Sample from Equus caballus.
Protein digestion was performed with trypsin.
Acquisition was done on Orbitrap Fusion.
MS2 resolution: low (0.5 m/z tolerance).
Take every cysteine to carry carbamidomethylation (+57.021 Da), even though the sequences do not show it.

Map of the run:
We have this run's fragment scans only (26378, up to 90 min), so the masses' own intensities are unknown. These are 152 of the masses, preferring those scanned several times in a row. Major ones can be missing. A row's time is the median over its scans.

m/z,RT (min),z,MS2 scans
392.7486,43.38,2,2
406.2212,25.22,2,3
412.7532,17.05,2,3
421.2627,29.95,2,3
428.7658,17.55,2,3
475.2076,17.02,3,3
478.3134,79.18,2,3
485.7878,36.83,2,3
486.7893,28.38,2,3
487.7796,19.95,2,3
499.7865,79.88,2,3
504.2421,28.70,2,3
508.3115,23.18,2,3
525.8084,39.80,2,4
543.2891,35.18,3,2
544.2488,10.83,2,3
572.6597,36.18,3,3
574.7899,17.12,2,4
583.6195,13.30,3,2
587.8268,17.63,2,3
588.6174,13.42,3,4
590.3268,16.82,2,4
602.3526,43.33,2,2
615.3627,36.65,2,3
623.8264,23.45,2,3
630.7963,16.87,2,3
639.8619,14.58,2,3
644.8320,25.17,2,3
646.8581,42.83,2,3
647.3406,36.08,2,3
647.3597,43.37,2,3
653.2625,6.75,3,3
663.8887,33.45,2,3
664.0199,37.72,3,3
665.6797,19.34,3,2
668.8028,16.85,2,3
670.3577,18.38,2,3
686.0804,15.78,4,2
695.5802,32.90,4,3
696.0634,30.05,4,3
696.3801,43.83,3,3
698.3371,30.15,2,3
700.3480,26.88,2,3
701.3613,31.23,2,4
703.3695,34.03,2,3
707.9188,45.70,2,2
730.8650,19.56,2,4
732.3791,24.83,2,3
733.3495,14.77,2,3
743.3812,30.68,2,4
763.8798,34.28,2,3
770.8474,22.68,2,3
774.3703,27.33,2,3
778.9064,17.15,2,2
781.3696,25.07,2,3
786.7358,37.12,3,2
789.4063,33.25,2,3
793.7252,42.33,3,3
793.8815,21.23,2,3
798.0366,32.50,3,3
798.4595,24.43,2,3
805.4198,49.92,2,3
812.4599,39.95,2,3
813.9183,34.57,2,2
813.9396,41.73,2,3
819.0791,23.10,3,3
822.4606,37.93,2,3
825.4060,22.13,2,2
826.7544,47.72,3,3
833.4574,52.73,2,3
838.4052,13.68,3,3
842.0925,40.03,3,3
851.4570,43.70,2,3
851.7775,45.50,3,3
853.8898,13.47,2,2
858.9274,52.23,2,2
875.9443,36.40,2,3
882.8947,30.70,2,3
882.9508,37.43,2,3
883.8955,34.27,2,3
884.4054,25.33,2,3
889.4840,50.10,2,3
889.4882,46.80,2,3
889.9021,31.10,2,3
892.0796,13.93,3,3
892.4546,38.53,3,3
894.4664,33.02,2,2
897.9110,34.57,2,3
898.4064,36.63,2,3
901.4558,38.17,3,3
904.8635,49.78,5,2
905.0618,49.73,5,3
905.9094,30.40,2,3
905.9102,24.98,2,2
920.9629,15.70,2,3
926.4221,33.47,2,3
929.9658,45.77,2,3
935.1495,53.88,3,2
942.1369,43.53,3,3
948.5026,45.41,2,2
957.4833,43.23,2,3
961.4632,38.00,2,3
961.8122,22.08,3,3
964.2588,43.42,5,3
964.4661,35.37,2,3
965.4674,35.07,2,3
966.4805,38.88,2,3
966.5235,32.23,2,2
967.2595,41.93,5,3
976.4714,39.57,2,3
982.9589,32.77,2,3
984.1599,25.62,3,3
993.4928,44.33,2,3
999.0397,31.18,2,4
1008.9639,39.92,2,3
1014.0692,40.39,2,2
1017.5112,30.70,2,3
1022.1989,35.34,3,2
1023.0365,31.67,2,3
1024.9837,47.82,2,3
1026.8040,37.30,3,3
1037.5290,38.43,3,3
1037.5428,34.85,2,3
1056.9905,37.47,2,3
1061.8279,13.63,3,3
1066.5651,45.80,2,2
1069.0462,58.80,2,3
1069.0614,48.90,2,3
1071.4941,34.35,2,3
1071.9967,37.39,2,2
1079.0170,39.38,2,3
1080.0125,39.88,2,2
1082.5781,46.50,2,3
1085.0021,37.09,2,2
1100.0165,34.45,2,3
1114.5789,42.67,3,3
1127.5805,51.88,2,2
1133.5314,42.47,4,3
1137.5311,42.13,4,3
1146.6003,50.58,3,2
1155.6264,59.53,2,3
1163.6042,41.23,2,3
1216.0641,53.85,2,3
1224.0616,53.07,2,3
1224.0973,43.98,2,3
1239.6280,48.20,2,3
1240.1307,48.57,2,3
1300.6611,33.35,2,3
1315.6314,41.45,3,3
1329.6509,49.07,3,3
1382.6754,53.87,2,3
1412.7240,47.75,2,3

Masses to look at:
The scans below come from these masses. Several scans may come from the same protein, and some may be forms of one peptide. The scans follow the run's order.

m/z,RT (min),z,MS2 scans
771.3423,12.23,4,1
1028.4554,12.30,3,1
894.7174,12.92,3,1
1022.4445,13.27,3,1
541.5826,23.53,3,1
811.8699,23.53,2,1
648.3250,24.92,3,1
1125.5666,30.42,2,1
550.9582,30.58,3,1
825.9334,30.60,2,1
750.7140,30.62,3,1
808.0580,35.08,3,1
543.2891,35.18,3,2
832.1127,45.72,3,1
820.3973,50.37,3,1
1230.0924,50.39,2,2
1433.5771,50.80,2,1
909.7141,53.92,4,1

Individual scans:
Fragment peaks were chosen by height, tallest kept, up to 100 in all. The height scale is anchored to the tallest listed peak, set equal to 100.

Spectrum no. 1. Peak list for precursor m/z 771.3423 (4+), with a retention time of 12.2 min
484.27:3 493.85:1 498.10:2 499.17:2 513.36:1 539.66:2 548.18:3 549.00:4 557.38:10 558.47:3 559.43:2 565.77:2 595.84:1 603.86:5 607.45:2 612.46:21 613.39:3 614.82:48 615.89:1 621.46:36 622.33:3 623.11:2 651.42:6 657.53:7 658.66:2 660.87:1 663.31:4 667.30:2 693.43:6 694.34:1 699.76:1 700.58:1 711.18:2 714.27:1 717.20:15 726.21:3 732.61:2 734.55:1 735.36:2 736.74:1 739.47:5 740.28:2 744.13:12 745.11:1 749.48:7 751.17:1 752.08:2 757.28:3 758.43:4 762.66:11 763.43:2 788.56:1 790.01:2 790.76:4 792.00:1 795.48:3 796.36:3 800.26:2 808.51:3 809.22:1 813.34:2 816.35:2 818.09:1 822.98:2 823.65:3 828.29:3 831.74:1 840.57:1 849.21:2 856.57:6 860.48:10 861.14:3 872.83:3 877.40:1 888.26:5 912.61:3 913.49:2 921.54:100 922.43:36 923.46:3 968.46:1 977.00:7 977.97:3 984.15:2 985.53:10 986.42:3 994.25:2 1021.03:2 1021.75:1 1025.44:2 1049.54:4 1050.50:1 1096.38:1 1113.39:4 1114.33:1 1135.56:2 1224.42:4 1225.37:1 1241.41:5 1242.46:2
Fragment matches:
- y(14)(2+), 744.13
- y(15)(2+), 808.51
- y(16)(2+), 872.83
- y(17)(2+), 921.54
- y(17)(3+), 614.82
- y(20)(2+), 1049.54
- b(8), 813.34
- b(12), 1113.39
- b(12)(2+), 557.38
- b(13), 1241.41
- b(13)(2+), 621.46
- b(5)-NH3, 499.17
- b(13)-H2O(2+), 612.46
- b(12) isotope, 1114.33
- b(13) isotope, 1242.46
Likeliest peptide: QGSKDPAEGDGAQPEETPGDGDKPEETQGR (high, 99%)

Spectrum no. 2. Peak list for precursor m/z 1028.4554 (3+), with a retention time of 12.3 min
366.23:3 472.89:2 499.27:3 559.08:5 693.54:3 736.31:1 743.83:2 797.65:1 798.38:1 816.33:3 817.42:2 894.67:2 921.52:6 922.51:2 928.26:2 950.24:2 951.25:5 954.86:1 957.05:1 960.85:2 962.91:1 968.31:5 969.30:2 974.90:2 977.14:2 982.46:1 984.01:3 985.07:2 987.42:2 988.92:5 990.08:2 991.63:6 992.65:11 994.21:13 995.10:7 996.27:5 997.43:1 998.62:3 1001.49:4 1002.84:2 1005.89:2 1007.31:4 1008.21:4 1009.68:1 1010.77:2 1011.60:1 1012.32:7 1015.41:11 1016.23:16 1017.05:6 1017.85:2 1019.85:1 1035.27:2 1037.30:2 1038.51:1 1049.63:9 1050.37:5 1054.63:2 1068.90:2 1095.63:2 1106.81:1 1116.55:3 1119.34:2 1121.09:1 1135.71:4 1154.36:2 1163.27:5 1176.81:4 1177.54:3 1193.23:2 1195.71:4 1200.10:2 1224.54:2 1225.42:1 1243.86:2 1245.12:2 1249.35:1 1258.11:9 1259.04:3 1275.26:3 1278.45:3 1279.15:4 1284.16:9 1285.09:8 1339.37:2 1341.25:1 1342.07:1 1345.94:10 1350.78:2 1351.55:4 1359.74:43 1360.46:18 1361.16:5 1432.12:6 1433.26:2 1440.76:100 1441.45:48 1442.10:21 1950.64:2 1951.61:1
Fragment matches:
- y(7), 816.33
- y(10), 1116.55
- y(13)(2+), 693.54
- y(17)(2+), 921.52
- y(20)(2+), 1049.63
- y(22)(2+), 1135.71
- y(25)(2+), 1284.16
- b(20)(2+), 984.01
- b(5)-NH3, 499.27
- b(10)-NH3, 968.31
- b(20)-H2O(2+), 974.90
- y(7) isotope, 817.42
- b(10)-NH3 isotope, 969.30
Likeliest peptide: QGSKDPAEGDGAQPEETPGDGDKPEETQGR as its M+1 isotope (fairly high, 90%)

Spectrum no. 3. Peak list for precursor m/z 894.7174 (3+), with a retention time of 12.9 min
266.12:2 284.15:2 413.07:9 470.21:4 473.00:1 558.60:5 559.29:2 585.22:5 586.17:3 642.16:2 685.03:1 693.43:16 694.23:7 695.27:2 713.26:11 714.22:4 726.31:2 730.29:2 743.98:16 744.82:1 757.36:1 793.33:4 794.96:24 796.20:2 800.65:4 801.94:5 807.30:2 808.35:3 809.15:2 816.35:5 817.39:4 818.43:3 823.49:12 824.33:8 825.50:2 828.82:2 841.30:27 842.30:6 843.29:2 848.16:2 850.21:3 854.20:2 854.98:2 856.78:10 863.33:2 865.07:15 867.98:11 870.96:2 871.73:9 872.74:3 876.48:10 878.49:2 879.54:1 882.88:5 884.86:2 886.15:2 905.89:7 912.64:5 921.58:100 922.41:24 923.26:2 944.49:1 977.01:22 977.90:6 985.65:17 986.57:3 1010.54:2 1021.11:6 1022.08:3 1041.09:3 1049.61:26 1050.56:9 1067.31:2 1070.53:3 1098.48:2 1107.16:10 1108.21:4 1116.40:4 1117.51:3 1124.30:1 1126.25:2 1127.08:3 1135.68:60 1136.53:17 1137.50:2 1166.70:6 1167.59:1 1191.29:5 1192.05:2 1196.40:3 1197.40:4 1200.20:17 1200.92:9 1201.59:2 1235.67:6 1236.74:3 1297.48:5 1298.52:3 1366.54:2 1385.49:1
Compared with scan 1, the neutral mass is about 400.21 Da lighter. Recurring here: that scan's y(14)(2+), y(15)(2+), y(17)(2+) and y(20)(2+). Moved by the same mass: that scan's b(8) to 413.07 (b(4) here), b(12) to 713.26 (b(8) here), b(13) to 841.30 (b(9) here).
Fragment matches:
- y(7), 816.35
- y(10), 1116.40
- y(13)(2+), 693.43
- y(14)(2+), 743.98
- y(15)(2+), 808.35
- y(17)(2+), 921.58
- y(18)(2+), 985.65
- y(19)(2+), 1021.11
- y(20)(2+), 1049.61
- y(21)(2+), 1107.16
- y(22)(2+), 1135.68
- y(23)(2+), 1200.20
- y(24)(2+), 1235.67
- y(25)(3+), 856.78
- b(3), 284.15
- b(4), 413.07
- b(5), 470.21
- b(6), 585.22
- b(8), 713.26
- b(9), 841.30
- b(12), 1196.40
- b(13), 1297.48
- b(15)(2+), 726.31
- b(8) isotope, 714.22
- b(9) isotope, 842.30
- y(10) isotope, 1117.51
- b(13) isotope, 1298.52
Likeliest peptide: DPAEGDGAQPEETPGDGDKPEETQGR (high, 99%)

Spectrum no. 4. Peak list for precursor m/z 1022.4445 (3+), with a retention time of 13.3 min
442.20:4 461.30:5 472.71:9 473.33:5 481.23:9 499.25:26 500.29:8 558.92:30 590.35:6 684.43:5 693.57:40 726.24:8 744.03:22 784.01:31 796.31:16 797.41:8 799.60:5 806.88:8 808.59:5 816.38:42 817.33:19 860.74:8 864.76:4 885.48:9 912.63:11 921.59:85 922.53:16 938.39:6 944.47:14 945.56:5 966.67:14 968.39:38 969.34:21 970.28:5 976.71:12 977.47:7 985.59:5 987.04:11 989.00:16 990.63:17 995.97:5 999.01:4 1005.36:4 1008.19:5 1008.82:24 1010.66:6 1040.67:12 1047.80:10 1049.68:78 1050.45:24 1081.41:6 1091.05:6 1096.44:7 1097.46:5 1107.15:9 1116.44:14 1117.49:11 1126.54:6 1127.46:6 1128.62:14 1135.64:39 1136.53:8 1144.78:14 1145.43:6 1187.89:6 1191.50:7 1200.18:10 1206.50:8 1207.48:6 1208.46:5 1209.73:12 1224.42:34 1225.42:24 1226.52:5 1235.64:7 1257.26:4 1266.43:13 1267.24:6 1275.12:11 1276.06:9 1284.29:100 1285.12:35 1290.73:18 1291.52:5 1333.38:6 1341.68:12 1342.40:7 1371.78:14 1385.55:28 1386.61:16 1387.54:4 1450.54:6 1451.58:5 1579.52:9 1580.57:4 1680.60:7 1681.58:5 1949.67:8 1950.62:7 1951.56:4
Against scan 1, this peptide measures about 17.03 Da lighter. Shared peaks include that scan's y(14)(2+), y(15)(2+), y(17)(2+) and y(20)(2+). Shifted by that mass: that scan's b(8) to 796.31, b(12) to 1096.44, b(13) to 1224.42.
Fragment matches:
- y(4), 461.30
- y(5), 590.35
- y(7), 816.38
- y(8), 944.47
- y(8)(2+), 472.71
- y(10), 1116.44
- y(10)(2+), 558.92
- y(13), 1385.55
- y(13)(2+), 693.57
- y(14)(2+), 744.03
- y(15)(2+), 808.59
- y(17)(2+), 921.59
- y(20)(2+), 1049.68
- y(21)(2+), 1107.15
- y(22)(2+), 1135.64
- y(23)(2+), 1200.18
- y(24)(2+), 1235.64
- y(25)(2+), 1284.29
- y(26)(2+), 1341.68
- b(5), 499.25
- b(8), 796.31
- b(10), 968.39
- b(12), 1096.44
- b(13), 1224.42
- b(15), 1450.54
- b(16), 1579.52
- b(17), 1680.60
- b(20), 1949.67
- y(17)-H2O(2+), 912.63
- y(20)-H2O(2+), 1040.67
- y(22)-H2O(2+), 1126.54
- y(25)-H2O(2+), 1275.12
- b(5)-H2O, 481.23
- b(13)-H2O, 1206.50
- y(28)(3+) or b(20)-H2O(2+), 966.67
- b(5) isotope, 500.29
- b(8) isotope, 797.41
- y(7) isotope, 817.33
- y(8) isotope, 945.56
- b(10) isotope, 969.34
- b(12) isotope, 1097.46
- y(10) isotope, 1117.49
- b(13) isotope, 1225.42
- y(13) isotope, 1386.61
- b(15) isotope, 1451.58
- b(16) isotope, 1580.57
- b(17) isotope, 1681.58
- b(20) isotope, 1950.62
Likeliest peptide: (-17.03)-QGSKDPAEGDGAQPEETPGDGDKPEETQGR (high, 99%)

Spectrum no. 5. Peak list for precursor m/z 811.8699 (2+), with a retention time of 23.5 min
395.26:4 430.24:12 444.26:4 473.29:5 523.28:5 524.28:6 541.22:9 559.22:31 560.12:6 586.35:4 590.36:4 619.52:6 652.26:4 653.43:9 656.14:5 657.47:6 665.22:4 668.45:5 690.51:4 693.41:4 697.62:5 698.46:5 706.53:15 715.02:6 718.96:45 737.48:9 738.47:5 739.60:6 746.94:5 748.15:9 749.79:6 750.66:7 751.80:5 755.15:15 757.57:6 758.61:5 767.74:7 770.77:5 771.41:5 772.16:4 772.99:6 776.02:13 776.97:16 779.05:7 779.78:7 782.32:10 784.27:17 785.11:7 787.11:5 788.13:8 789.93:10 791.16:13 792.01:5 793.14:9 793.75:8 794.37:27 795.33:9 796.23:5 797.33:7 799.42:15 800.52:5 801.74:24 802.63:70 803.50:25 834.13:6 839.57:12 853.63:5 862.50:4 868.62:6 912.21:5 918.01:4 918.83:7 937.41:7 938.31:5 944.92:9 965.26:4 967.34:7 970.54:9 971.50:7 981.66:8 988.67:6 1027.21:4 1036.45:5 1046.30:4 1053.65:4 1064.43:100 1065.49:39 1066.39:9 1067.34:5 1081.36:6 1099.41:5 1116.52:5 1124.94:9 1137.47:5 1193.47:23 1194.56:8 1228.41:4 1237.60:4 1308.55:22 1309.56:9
Fragment matches:
- y(3), 395.26
- y(4), 524.28
- y(5), 653.43
- y(6), 839.57
- y(8), 967.34
- y(9), 1064.43
- y(10), 1193.47
- y(11), 1308.55
- y(12)(2+), 718.96
- b(4), 430.24
- b(5), 559.22
- b(8), 784.27
- b(9), 970.54
- b(10), 1099.41
- b(11), 1228.41
- b(5)-H2O, 541.22
- b(10)-H2O, 1081.36
- prec-H2O(2+), 802.63
- b(5) isotope, 560.12
- b(8) isotope, 785.11
- b(9) isotope, 971.50
- y(9) isotope, 1065.49
- y(10) isotope, 1194.56
- y(11) isotope, 1309.56
Likeliest peptide: ADKDEPGAWEETFK (high, 99%)

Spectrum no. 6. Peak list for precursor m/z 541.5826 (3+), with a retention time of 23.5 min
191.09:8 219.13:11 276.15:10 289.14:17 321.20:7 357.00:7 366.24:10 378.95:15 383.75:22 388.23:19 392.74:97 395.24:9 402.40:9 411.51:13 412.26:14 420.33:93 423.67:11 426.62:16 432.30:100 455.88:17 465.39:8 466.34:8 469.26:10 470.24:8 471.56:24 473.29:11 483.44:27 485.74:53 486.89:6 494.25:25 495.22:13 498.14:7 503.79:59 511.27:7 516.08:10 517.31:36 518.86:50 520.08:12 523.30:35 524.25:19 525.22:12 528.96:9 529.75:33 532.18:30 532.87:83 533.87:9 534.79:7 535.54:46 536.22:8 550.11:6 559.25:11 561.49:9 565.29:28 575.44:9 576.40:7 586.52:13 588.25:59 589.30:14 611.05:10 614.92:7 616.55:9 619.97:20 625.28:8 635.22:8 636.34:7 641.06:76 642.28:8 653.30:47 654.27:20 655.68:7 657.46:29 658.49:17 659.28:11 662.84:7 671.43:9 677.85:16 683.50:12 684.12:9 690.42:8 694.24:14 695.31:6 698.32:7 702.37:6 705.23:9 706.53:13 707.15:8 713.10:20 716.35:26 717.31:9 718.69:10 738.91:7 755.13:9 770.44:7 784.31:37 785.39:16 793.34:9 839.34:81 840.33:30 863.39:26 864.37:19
The same neutral mass as scan 5, in a different charge state and at about the same time. Shared peaks include that scan's b(5), b(8), y(3), y(5) and y(6).
Fragment matches:
- y(3), 395.24
- y(5), 653.30
- y(6), 839.34
- y(6)(2+), 420.33
- y(7)(2+), 455.88
- y(9)(2+), 532.87
- b(5), 559.25
- b(8), 784.31
- b(8)(2+), 392.74
- b(9)(2+), 485.74
- b(11)(2+), 614.92
- b(13)(2+), 738.91
- y(2)-H2O, 276.15
- y(5)-H2O, 635.22
- prec-H2O(3+), 535.54
- y(5) isotope, 654.27
- b(8) isotope, 785.39
- y(6) isotope, 840.33
Likeliest peptide: ADKDEPGAWEETFK (high, 99%)

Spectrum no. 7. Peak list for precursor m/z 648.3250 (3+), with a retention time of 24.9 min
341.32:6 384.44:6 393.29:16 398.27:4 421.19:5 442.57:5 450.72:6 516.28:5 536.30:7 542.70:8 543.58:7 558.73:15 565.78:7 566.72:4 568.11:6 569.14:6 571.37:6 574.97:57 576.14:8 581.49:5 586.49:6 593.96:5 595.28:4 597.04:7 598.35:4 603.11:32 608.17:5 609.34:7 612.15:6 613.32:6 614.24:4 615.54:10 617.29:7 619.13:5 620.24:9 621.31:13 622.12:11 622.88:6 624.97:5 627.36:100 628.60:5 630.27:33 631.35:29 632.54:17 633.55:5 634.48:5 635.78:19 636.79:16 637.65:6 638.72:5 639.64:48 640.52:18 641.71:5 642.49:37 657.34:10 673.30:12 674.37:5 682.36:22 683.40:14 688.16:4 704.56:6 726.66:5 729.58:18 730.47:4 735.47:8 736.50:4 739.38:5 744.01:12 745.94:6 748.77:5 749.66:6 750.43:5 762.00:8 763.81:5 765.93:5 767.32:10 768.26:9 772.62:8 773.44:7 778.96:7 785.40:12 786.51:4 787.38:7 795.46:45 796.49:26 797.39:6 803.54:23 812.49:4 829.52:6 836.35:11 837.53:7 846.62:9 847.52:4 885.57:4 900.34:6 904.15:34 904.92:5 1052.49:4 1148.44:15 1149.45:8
Fragment matches:
- y(3), 421.19
- y(4), 536.30
- y(5), 673.30
- y(6), 836.35
- y(9), 1148.44
- y(9)(2+), 574.97
- b(5), 682.36
- b(6), 795.46
- b(10)(2+), 635.78
- prec-H2O(3+), 642.49
- y(5) isotope, 674.37
- b(6) isotope, 796.49
- y(6) isotope, 837.53
- y(9) isotope, 1149.45
Likeliest peptide: REPWLLPSQYHDM(+15.99)VR (high, 99%)

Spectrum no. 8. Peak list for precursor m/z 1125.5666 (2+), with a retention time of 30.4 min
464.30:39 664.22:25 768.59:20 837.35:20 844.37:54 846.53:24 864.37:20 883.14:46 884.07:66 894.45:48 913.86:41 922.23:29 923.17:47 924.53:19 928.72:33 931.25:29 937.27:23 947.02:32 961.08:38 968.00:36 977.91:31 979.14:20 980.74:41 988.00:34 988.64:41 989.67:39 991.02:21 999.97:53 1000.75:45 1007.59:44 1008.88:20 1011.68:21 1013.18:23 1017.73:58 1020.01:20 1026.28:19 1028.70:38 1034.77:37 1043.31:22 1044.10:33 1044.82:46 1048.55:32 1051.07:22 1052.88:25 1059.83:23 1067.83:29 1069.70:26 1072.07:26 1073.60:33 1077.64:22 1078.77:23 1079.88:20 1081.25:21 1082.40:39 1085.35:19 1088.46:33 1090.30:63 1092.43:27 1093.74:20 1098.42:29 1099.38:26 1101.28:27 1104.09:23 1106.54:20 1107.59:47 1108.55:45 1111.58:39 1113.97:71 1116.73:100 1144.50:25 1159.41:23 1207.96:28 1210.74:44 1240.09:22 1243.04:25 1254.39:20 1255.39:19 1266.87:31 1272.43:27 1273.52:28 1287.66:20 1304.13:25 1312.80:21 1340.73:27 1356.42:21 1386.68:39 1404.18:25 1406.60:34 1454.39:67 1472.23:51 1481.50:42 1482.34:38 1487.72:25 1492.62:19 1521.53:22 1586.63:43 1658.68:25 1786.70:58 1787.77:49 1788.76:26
Fragment matches:
- y(4), 464.30
- y(6), 664.22
- y(8), 864.37
- y(10), 1106.54
- y(13), 1406.60
- y(14), 1521.53
- b(8), 844.37
- b(11), 1144.50
- b(12), 1273.52
- b(13), 1386.68
- b(14), 1487.72
- b(15), 1586.63
- b(17), 1786.70
- prec-H2O(2+), 1116.73
- b(17) isotope, 1787.77
Likeliest peptide: LSISGRDDNSVELTVAEGPYK (high, 99%)

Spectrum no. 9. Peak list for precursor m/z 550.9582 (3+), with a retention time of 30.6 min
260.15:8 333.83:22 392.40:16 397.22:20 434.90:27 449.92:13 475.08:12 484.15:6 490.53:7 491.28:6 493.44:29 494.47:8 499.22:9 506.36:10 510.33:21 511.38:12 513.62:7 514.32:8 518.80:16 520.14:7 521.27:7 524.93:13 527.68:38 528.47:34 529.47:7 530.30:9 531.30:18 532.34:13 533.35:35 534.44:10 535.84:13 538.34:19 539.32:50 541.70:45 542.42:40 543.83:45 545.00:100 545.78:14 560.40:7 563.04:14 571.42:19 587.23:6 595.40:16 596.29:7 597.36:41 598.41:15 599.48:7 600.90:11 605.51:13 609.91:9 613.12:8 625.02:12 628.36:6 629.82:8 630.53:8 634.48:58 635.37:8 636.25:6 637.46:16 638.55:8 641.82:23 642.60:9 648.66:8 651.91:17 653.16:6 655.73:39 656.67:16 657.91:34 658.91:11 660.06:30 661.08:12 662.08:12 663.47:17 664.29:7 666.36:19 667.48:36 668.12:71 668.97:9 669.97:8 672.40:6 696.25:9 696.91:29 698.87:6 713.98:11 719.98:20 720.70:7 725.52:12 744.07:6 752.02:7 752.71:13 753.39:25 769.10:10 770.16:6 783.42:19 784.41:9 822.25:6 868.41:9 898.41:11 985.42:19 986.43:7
Fragment matches:
- y(2), 260.15
- y(3), 397.22
- y(4), 510.33
- y(5), 597.36
- y(6), 783.42
- y(6)(2+), 392.40
- y(7), 898.41
- y(7)(2+), 449.92
- y(8), 985.42
- y(8)(2+), 493.44
- b(6), 595.40
- b(7), 666.36
- b(7)(2+), 333.83
- b(8), 753.39
- b(9), 868.41
- b(9)(2+), 434.90
- b(10)(2+), 527.68
- b(11)(2+), 571.42
- prec-H2O(3+), 545.00
- b(6) isotope, 596.29
- y(5) isotope, 598.41
- y(6) isotope, 784.41
- y(8) isotope, 986.43
Likeliest peptide: KPGVNVASDWSIHLQ (high, 99%)

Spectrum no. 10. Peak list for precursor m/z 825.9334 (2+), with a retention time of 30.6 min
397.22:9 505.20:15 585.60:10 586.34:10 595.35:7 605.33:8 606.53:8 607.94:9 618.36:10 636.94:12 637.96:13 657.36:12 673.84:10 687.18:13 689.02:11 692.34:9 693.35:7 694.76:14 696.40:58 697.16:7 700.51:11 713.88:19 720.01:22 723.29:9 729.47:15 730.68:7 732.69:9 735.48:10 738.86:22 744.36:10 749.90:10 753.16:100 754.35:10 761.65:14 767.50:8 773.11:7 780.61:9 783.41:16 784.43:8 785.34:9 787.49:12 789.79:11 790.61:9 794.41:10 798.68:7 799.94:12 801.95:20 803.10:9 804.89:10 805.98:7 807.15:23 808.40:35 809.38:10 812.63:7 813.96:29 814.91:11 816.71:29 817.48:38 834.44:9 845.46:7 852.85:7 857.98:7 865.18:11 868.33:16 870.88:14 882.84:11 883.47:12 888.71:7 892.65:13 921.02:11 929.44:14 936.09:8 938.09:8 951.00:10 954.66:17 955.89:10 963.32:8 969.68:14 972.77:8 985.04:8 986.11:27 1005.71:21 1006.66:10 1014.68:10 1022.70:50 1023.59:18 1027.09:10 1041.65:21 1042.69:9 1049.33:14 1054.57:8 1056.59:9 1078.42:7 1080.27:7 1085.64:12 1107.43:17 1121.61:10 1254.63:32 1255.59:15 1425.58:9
The same neutral mass as scan 9, in a different charge state and at about the same time. The peaks in common include scan 9's b(6), b(9), y(3) and y(6).
Fragment matches:
- y(3), 397.22
- y(6), 783.41
- y(9), 1056.59
- y(13), 1425.58
- b(6), 595.35
- b(9), 868.33
- b(10), 1054.57
- b(12), 1254.63
- b(13)(2+), 696.40
- y(6) isotope, 784.43
- b(12) isotope, 1255.59
Likeliest peptide: KPGVNVASDWSIHLQ (high, 98%)

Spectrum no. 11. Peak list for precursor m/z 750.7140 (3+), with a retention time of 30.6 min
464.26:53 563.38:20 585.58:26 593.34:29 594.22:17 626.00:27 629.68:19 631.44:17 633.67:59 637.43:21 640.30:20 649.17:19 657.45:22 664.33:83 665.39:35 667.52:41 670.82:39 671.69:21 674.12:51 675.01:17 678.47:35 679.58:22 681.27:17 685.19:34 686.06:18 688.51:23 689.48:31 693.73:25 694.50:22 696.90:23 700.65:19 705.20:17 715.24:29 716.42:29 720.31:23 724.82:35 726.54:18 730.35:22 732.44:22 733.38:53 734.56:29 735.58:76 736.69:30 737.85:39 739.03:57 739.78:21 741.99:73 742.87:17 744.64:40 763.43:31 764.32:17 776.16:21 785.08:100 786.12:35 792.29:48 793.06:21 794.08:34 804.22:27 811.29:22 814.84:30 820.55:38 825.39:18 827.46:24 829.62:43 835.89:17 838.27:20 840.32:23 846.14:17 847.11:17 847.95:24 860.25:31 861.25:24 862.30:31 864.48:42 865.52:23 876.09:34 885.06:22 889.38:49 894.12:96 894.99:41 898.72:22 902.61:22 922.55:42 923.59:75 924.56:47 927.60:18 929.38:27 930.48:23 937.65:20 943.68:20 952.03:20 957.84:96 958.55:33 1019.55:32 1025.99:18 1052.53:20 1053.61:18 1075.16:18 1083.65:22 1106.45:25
The same neutral mass as scan 8, in a different charge state and at about the same time. Shared peaks include that scan's y(4), y(6), y(8) and y(10).
Fragment matches:
- y(4), 464.26
- y(5), 593.34
- y(6), 664.33
- y(7), 763.43
- y(8), 864.48
- y(10), 1106.45
- b(9), 958.55
- b(12)(2+), 637.43
- b(15)(2+), 794.08
- b(16)(2+), 829.62
- b(17)(2+), 894.12
- b(18)(2+), 922.55
- b(20)(2+), 1052.53
- y(6) isotope, 665.39
- y(7) isotope, 764.32
- y(8) isotope, 865.52
Likeliest peptide: LSISGRDDNSVELTVAEGPYK (high, 99%)

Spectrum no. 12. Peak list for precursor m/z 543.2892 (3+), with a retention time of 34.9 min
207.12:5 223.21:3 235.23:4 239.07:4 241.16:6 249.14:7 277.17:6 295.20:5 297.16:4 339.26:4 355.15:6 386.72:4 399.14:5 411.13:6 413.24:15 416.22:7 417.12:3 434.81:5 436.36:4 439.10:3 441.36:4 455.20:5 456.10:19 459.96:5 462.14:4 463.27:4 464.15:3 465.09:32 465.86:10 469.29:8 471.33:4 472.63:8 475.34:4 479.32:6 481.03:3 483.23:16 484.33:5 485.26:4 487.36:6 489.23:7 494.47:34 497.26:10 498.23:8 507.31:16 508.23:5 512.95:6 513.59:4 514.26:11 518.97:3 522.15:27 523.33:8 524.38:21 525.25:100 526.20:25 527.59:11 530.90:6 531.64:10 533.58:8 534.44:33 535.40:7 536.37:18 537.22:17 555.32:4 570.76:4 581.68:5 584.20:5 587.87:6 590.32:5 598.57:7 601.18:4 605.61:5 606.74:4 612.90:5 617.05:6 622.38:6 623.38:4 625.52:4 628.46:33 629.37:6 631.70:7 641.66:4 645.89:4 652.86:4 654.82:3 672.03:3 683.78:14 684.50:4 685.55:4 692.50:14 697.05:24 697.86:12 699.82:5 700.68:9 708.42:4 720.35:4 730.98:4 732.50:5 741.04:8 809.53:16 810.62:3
Fragment matches:
- y(11)(2+), 628.46
- y(12)(2+), 692.50
- y(13)(2+), 741.04
- y(13)(3+), 494.47
Likeliest peptide: FPQPLTM(+15.99)LEHLASK (fairly high, 90%)

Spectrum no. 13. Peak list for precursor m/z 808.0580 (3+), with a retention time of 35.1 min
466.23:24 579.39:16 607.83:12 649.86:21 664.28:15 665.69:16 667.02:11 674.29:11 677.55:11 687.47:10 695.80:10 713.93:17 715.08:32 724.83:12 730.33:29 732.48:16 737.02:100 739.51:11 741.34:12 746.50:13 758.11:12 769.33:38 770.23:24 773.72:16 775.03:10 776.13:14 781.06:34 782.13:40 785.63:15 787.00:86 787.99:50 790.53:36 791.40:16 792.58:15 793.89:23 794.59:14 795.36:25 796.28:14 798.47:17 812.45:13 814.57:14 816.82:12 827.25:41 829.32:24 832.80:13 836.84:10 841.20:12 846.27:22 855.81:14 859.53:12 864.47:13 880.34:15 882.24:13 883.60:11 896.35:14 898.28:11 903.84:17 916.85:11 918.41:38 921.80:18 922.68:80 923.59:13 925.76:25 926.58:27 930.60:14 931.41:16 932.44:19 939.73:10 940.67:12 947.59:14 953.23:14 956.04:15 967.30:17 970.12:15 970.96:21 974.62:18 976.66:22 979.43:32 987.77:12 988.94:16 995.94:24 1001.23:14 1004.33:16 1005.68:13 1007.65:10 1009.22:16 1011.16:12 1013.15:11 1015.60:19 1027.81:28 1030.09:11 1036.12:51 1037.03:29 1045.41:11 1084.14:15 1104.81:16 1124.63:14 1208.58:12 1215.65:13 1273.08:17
Fragment matches:
- y(6), 687.47
- y(8), 859.53
- y(9), 930.60
- y(11)(2+), 607.83
- y(14)(2+), 812.45
- y(15)(2+), 841.20
- y(16)(2+), 922.68
- y(17)(2+), 979.43
- y(18)(2+), 1036.12
- y(19)(2+), 1104.81
- y(19)(3+), 737.02
- b(4), 466.23
- b(5), 579.39
- b(10), 1208.58
- b(13)(2+), 782.13
- b(18)(2+), 1011.16
- b(20)(2+), 1124.63
Likeliest peptide: DVHNIYGFYVHM(+15.99)ATADGLVQR (high, 99%)

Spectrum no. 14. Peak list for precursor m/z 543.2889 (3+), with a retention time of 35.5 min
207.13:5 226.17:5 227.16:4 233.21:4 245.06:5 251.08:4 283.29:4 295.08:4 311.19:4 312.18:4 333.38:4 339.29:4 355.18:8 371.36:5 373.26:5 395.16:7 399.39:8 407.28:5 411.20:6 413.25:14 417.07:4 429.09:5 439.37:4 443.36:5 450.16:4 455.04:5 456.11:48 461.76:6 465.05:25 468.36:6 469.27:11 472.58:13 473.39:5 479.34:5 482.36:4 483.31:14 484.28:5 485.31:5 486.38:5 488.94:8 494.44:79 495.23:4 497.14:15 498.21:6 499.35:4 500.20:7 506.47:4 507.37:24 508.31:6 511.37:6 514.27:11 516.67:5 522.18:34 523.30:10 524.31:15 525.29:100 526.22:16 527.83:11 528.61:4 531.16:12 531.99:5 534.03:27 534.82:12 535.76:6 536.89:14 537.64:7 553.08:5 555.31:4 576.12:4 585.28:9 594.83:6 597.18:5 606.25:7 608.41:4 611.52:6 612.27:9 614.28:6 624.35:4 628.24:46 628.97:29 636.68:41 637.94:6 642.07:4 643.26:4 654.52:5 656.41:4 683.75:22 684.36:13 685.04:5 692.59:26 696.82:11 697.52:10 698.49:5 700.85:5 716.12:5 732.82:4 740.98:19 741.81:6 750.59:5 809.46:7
Same precursor as scan 12. The peaks in common include that scan's y(11)(2+), y(12)(2+), y(13)(2+) and y(13)(3+).
Fragment matches:
- y(11)(2+), 628.24
- y(12)(2+), 692.59
- y(13)(2+), 740.98
- y(13)(3+), 494.44
- b(2), 245.06
- b(3), 373.26
- y(8)(2+) or b(8)(2+), 472.58
- y(6) or b(6), 684.36
Likeliest peptide: FPQPLTM(+15.99)LEHLASK (high, 99%)

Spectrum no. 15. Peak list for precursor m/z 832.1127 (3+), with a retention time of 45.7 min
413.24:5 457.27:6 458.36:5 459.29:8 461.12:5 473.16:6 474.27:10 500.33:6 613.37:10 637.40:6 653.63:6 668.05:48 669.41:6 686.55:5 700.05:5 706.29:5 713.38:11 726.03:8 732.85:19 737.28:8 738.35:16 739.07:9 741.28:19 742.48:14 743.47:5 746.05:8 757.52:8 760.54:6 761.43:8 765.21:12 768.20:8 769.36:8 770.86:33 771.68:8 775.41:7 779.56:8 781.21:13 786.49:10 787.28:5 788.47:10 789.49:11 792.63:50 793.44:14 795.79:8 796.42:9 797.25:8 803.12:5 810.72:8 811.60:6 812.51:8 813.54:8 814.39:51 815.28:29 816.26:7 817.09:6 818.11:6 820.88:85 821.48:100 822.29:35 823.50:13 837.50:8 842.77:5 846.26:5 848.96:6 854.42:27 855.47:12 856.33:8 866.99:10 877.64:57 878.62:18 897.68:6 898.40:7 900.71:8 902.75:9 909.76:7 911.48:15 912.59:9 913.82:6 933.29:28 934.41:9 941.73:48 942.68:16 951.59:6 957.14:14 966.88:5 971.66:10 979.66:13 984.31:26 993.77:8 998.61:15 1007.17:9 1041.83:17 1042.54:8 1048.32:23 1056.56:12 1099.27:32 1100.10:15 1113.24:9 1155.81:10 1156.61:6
Fragment matches:
- y(6), 737.28
- y(12)(2+), 686.55
- y(14)(2+), 792.63
- y(15)(2+), 820.88
- y(16)(2+), 877.64
- y(17)(2+), 941.73
- y(19)(2+), 1041.83
- y(20)(2+), 1099.27
- y(21)(2+), 1155.81
- y(21)(3+), 770.86
- b(4), 413.24
- b(5), 500.33
- b(6), 613.37
- b(7), 741.28
- b(8), 854.42
- b(9), 911.48
- b(8) isotope, 855.47
- b(9) isotope, 912.59
Likeliest peptide: ALLDSLQLGPDALTVHLM(+15.99)NEVTK (high, 99%)

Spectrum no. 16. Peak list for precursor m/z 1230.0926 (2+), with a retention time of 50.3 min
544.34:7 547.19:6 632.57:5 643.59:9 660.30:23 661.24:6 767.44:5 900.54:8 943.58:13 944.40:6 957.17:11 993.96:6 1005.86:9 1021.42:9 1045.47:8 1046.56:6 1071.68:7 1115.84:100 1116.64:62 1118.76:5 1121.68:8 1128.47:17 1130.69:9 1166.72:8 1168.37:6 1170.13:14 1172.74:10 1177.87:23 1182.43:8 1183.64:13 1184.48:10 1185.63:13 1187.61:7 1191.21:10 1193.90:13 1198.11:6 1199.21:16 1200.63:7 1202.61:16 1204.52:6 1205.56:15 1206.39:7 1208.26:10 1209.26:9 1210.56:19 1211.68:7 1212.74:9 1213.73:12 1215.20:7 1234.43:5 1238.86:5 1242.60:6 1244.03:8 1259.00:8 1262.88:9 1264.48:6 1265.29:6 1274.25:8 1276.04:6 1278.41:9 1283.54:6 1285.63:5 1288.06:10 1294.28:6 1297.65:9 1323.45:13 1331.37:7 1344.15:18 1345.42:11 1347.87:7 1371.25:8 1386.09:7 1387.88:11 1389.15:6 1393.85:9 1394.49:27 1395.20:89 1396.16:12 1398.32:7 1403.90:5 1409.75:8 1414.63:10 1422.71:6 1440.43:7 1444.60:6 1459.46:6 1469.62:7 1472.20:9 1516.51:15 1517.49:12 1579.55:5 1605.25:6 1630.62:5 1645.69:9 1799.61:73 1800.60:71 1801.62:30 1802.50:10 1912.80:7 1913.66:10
Fragment matches:
- y(6), 767.44
- y(8), 1045.47
- y(11), 1459.46
- y(12), 1516.51
- y(13), 1645.69
- y(15), 1799.61
- y(15)(2+), 900.54
- y(16), 1912.80
- y(16)(2+), 957.17
- b(5), 547.19
- b(6), 660.30
- b(9), 943.58
- b(13), 1414.63
- b(12)-H2O, 1210.56
- b(6) isotope, 661.24
- b(9) isotope, 944.40
- y(8) isotope, 1046.56
- b(12)-H2O isotope, 1211.68
- y(12) isotope, 1517.49
- y(15) isotope, 1800.60
- y(16) isotope, 1913.66
Likeliest peptide: GVQVYLPGEGEVWYDIESYQK (fairly high, 90%)

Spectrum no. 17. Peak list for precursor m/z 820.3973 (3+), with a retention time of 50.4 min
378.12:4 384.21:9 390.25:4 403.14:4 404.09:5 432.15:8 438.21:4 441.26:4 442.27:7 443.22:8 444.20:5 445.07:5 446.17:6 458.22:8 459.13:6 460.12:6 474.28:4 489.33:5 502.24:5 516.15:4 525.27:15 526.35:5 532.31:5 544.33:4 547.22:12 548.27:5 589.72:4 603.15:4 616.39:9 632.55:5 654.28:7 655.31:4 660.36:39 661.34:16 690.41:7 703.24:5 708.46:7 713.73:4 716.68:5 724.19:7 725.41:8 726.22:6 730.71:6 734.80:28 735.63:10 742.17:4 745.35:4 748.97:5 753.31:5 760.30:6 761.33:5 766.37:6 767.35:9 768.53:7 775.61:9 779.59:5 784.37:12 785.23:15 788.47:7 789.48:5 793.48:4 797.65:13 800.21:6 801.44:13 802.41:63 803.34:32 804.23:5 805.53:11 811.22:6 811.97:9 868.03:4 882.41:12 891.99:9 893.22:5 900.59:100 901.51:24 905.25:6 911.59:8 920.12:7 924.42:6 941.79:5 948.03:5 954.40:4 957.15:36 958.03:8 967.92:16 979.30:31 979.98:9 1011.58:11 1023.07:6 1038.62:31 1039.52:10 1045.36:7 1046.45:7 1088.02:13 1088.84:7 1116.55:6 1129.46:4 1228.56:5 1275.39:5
The same neutral mass as scan 16, in a different charge state and at about the same time. The peaks in common include that scan's b(5), b(6), y(6), y(15)(2+) and y(16)(2+).
Fragment matches:
- y(3), 438.21
- y(4), 525.27
- y(5), 654.28
- y(6), 767.35
- y(7), 882.41
- y(9)(2+), 616.39
- y(15)(2+), 900.59
- y(16)(2+), 957.15
- y(17)(2+), 1038.62
- y(18)(2+), 1088.02
- b(4), 384.21
- b(5), 547.22
- b(6), 660.36
- b(11), 1129.46
- b(12), 1228.56
- b(17)(2+), 967.92
- b(18)(2+), 1011.58
- y(4) isotope, 526.35
- b(5) isotope, 548.27
- b(6) isotope, 661.34
Likeliest peptide: GVQVYLPGEGEVWYDIESYQK (high, 99%)

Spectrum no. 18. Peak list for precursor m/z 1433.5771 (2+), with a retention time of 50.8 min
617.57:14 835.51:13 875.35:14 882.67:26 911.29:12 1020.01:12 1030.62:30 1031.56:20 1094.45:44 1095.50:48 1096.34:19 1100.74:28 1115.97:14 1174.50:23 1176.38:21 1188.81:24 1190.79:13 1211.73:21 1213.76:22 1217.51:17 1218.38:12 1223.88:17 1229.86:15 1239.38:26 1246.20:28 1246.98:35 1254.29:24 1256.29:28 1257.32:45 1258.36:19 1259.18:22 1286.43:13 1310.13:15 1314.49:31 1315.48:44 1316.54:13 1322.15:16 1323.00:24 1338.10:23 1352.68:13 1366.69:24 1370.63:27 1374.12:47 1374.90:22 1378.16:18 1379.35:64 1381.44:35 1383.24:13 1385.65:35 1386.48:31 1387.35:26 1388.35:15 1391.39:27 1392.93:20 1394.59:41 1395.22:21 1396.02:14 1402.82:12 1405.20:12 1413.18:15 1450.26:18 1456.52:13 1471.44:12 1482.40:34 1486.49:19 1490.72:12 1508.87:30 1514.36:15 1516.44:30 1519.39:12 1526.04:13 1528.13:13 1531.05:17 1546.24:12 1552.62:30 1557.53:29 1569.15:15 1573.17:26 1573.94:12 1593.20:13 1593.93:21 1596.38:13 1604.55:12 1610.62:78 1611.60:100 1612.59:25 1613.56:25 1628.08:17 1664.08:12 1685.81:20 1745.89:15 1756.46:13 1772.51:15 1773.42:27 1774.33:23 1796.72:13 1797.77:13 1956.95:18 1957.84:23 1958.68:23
Fragment matches:
- y(9), 1094.45
- y(10), 1257.32
- y(11), 1314.49
- y(12), 1385.65
- y(13), 1456.52
- y(15), 1610.62
- y(16), 1796.72
- y(17), 1956.95
- y(21)(2+), 1246.98
- b(10), 1256.29
- b(14), 1552.62
- b(16), 1772.51
- y(10) isotope, 1258.36
- y(12) isotope, 1386.48
- y(16) isotope, 1797.77
- y(17) isotope, 1957.84
Likeliest peptide: DGSDYEGWCWPGAAGYPDFTNPTM(+15.99)R (fairly high, 90%)

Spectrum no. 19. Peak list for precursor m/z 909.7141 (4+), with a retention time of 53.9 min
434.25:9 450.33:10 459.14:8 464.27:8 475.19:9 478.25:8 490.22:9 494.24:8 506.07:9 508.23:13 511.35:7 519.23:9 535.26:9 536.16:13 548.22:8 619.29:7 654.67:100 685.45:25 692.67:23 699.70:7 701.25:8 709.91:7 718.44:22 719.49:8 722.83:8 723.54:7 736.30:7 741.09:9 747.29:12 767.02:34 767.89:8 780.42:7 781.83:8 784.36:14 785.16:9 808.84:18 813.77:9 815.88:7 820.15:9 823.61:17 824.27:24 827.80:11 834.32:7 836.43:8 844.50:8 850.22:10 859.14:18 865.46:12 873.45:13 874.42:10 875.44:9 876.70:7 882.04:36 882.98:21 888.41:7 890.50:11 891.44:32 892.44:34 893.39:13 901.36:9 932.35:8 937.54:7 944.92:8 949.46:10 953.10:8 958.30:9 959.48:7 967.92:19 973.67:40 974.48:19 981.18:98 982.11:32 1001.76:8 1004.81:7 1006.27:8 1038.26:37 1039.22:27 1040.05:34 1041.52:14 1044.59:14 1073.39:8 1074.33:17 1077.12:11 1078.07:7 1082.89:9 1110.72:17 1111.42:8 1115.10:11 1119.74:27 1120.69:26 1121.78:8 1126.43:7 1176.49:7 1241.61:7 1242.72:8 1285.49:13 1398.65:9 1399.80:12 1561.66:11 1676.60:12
Fragment matches:
- y(13)(2+), 685.45
- y(14)(2+), 767.02
- y(15)(2+), 823.61
- y(16)(2+), 859.14
- y(17)(2+), 932.35
- y(18)(2+), 981.18
- y(18)(3+), 654.67
- y(19)(2+), 1038.26
- y(19)(3+), 692.67
- y(20)(2+), 1119.74
- y(23)(3+), 882.04
- y(25)(3+), 973.67
- y(28)(3+), 1082.89
- b(5), 619.29
- b(6), 718.44
- b(7), 865.46
- b(10), 1285.49
- b(11), 1398.65
- b(12), 1561.66
- y(4)-H2O, 478.25
- b(6) isotope, 719.49
Likeliest peptide: LYNLDVFQYELYNPM(+15.99)ALYGSVPVLLAHSPHR (high, 99%)

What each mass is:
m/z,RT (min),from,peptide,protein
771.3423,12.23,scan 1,QGSKDPAEGDGAQPEETPGDGDKPEETQGR,GANAB
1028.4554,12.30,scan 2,QGSKDPAEGDGAQPEETPGDGDKPEETQGR as its M+1 isotope,GANAB
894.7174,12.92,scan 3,DPAEGDGAQPEETPGDGDKPEETQGR,GANAB
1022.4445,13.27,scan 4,(-17.03)-QGSKDPAEGDGAQPEETPGDGDKPEETQGR,GANAB
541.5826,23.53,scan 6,ADKDEPGAWEETFK,GANAB
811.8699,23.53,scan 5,ADKDEPGAWEETFK,GANAB
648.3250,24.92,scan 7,REPWLLPSQYHDM(+15.99)VR,GANAB
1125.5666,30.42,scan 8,LSISGRDDNSVELTVAEGPYK,GANAB
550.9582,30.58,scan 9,KPGVNVASDWSIHLQ,GANAB
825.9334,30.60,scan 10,KPGVNVASDWSIHLQ,GANAB
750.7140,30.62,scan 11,LSISGRDDNSVELTVAEGPYK,GANAB
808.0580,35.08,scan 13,DVHNIYGFYVHM(+15.99)ATADGLVQR,GANAB
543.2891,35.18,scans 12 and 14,FPQPLTM(+15.99)LEHLASK,GANAB
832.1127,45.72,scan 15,ALLDSLQLGPDALTVHLM(+15.99)NEVTK,GANAB
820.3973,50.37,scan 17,GVQVYLPGEGEVWYDIESYQK,GANAB
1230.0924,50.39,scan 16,GVQVYLPGEGEVWYDIESYQK,GANAB
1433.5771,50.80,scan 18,DGSDYEGWCWPGAAGYPDFTNPTM(+15.99)R,GANAB
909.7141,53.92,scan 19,LYNLDVFQYELYNPM(+15.99)ALYGSVPVLLAHSPHR,GANAB

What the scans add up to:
- Scans 1, 2, 3, 4, 5, 6, 7, 8, 9, 10, 11, 12, 13, 14, 15, 16, 17, 18 and 19: 12 peptides of Neutral alpha-glucosidase AB (GANAB, F7C4H8). These scans cover residues 62-84, 128-148, 210-253, 301-331, 468-481, 516-540, 592-612, 706-720, 786-806 and 952-966 of its 966 residues.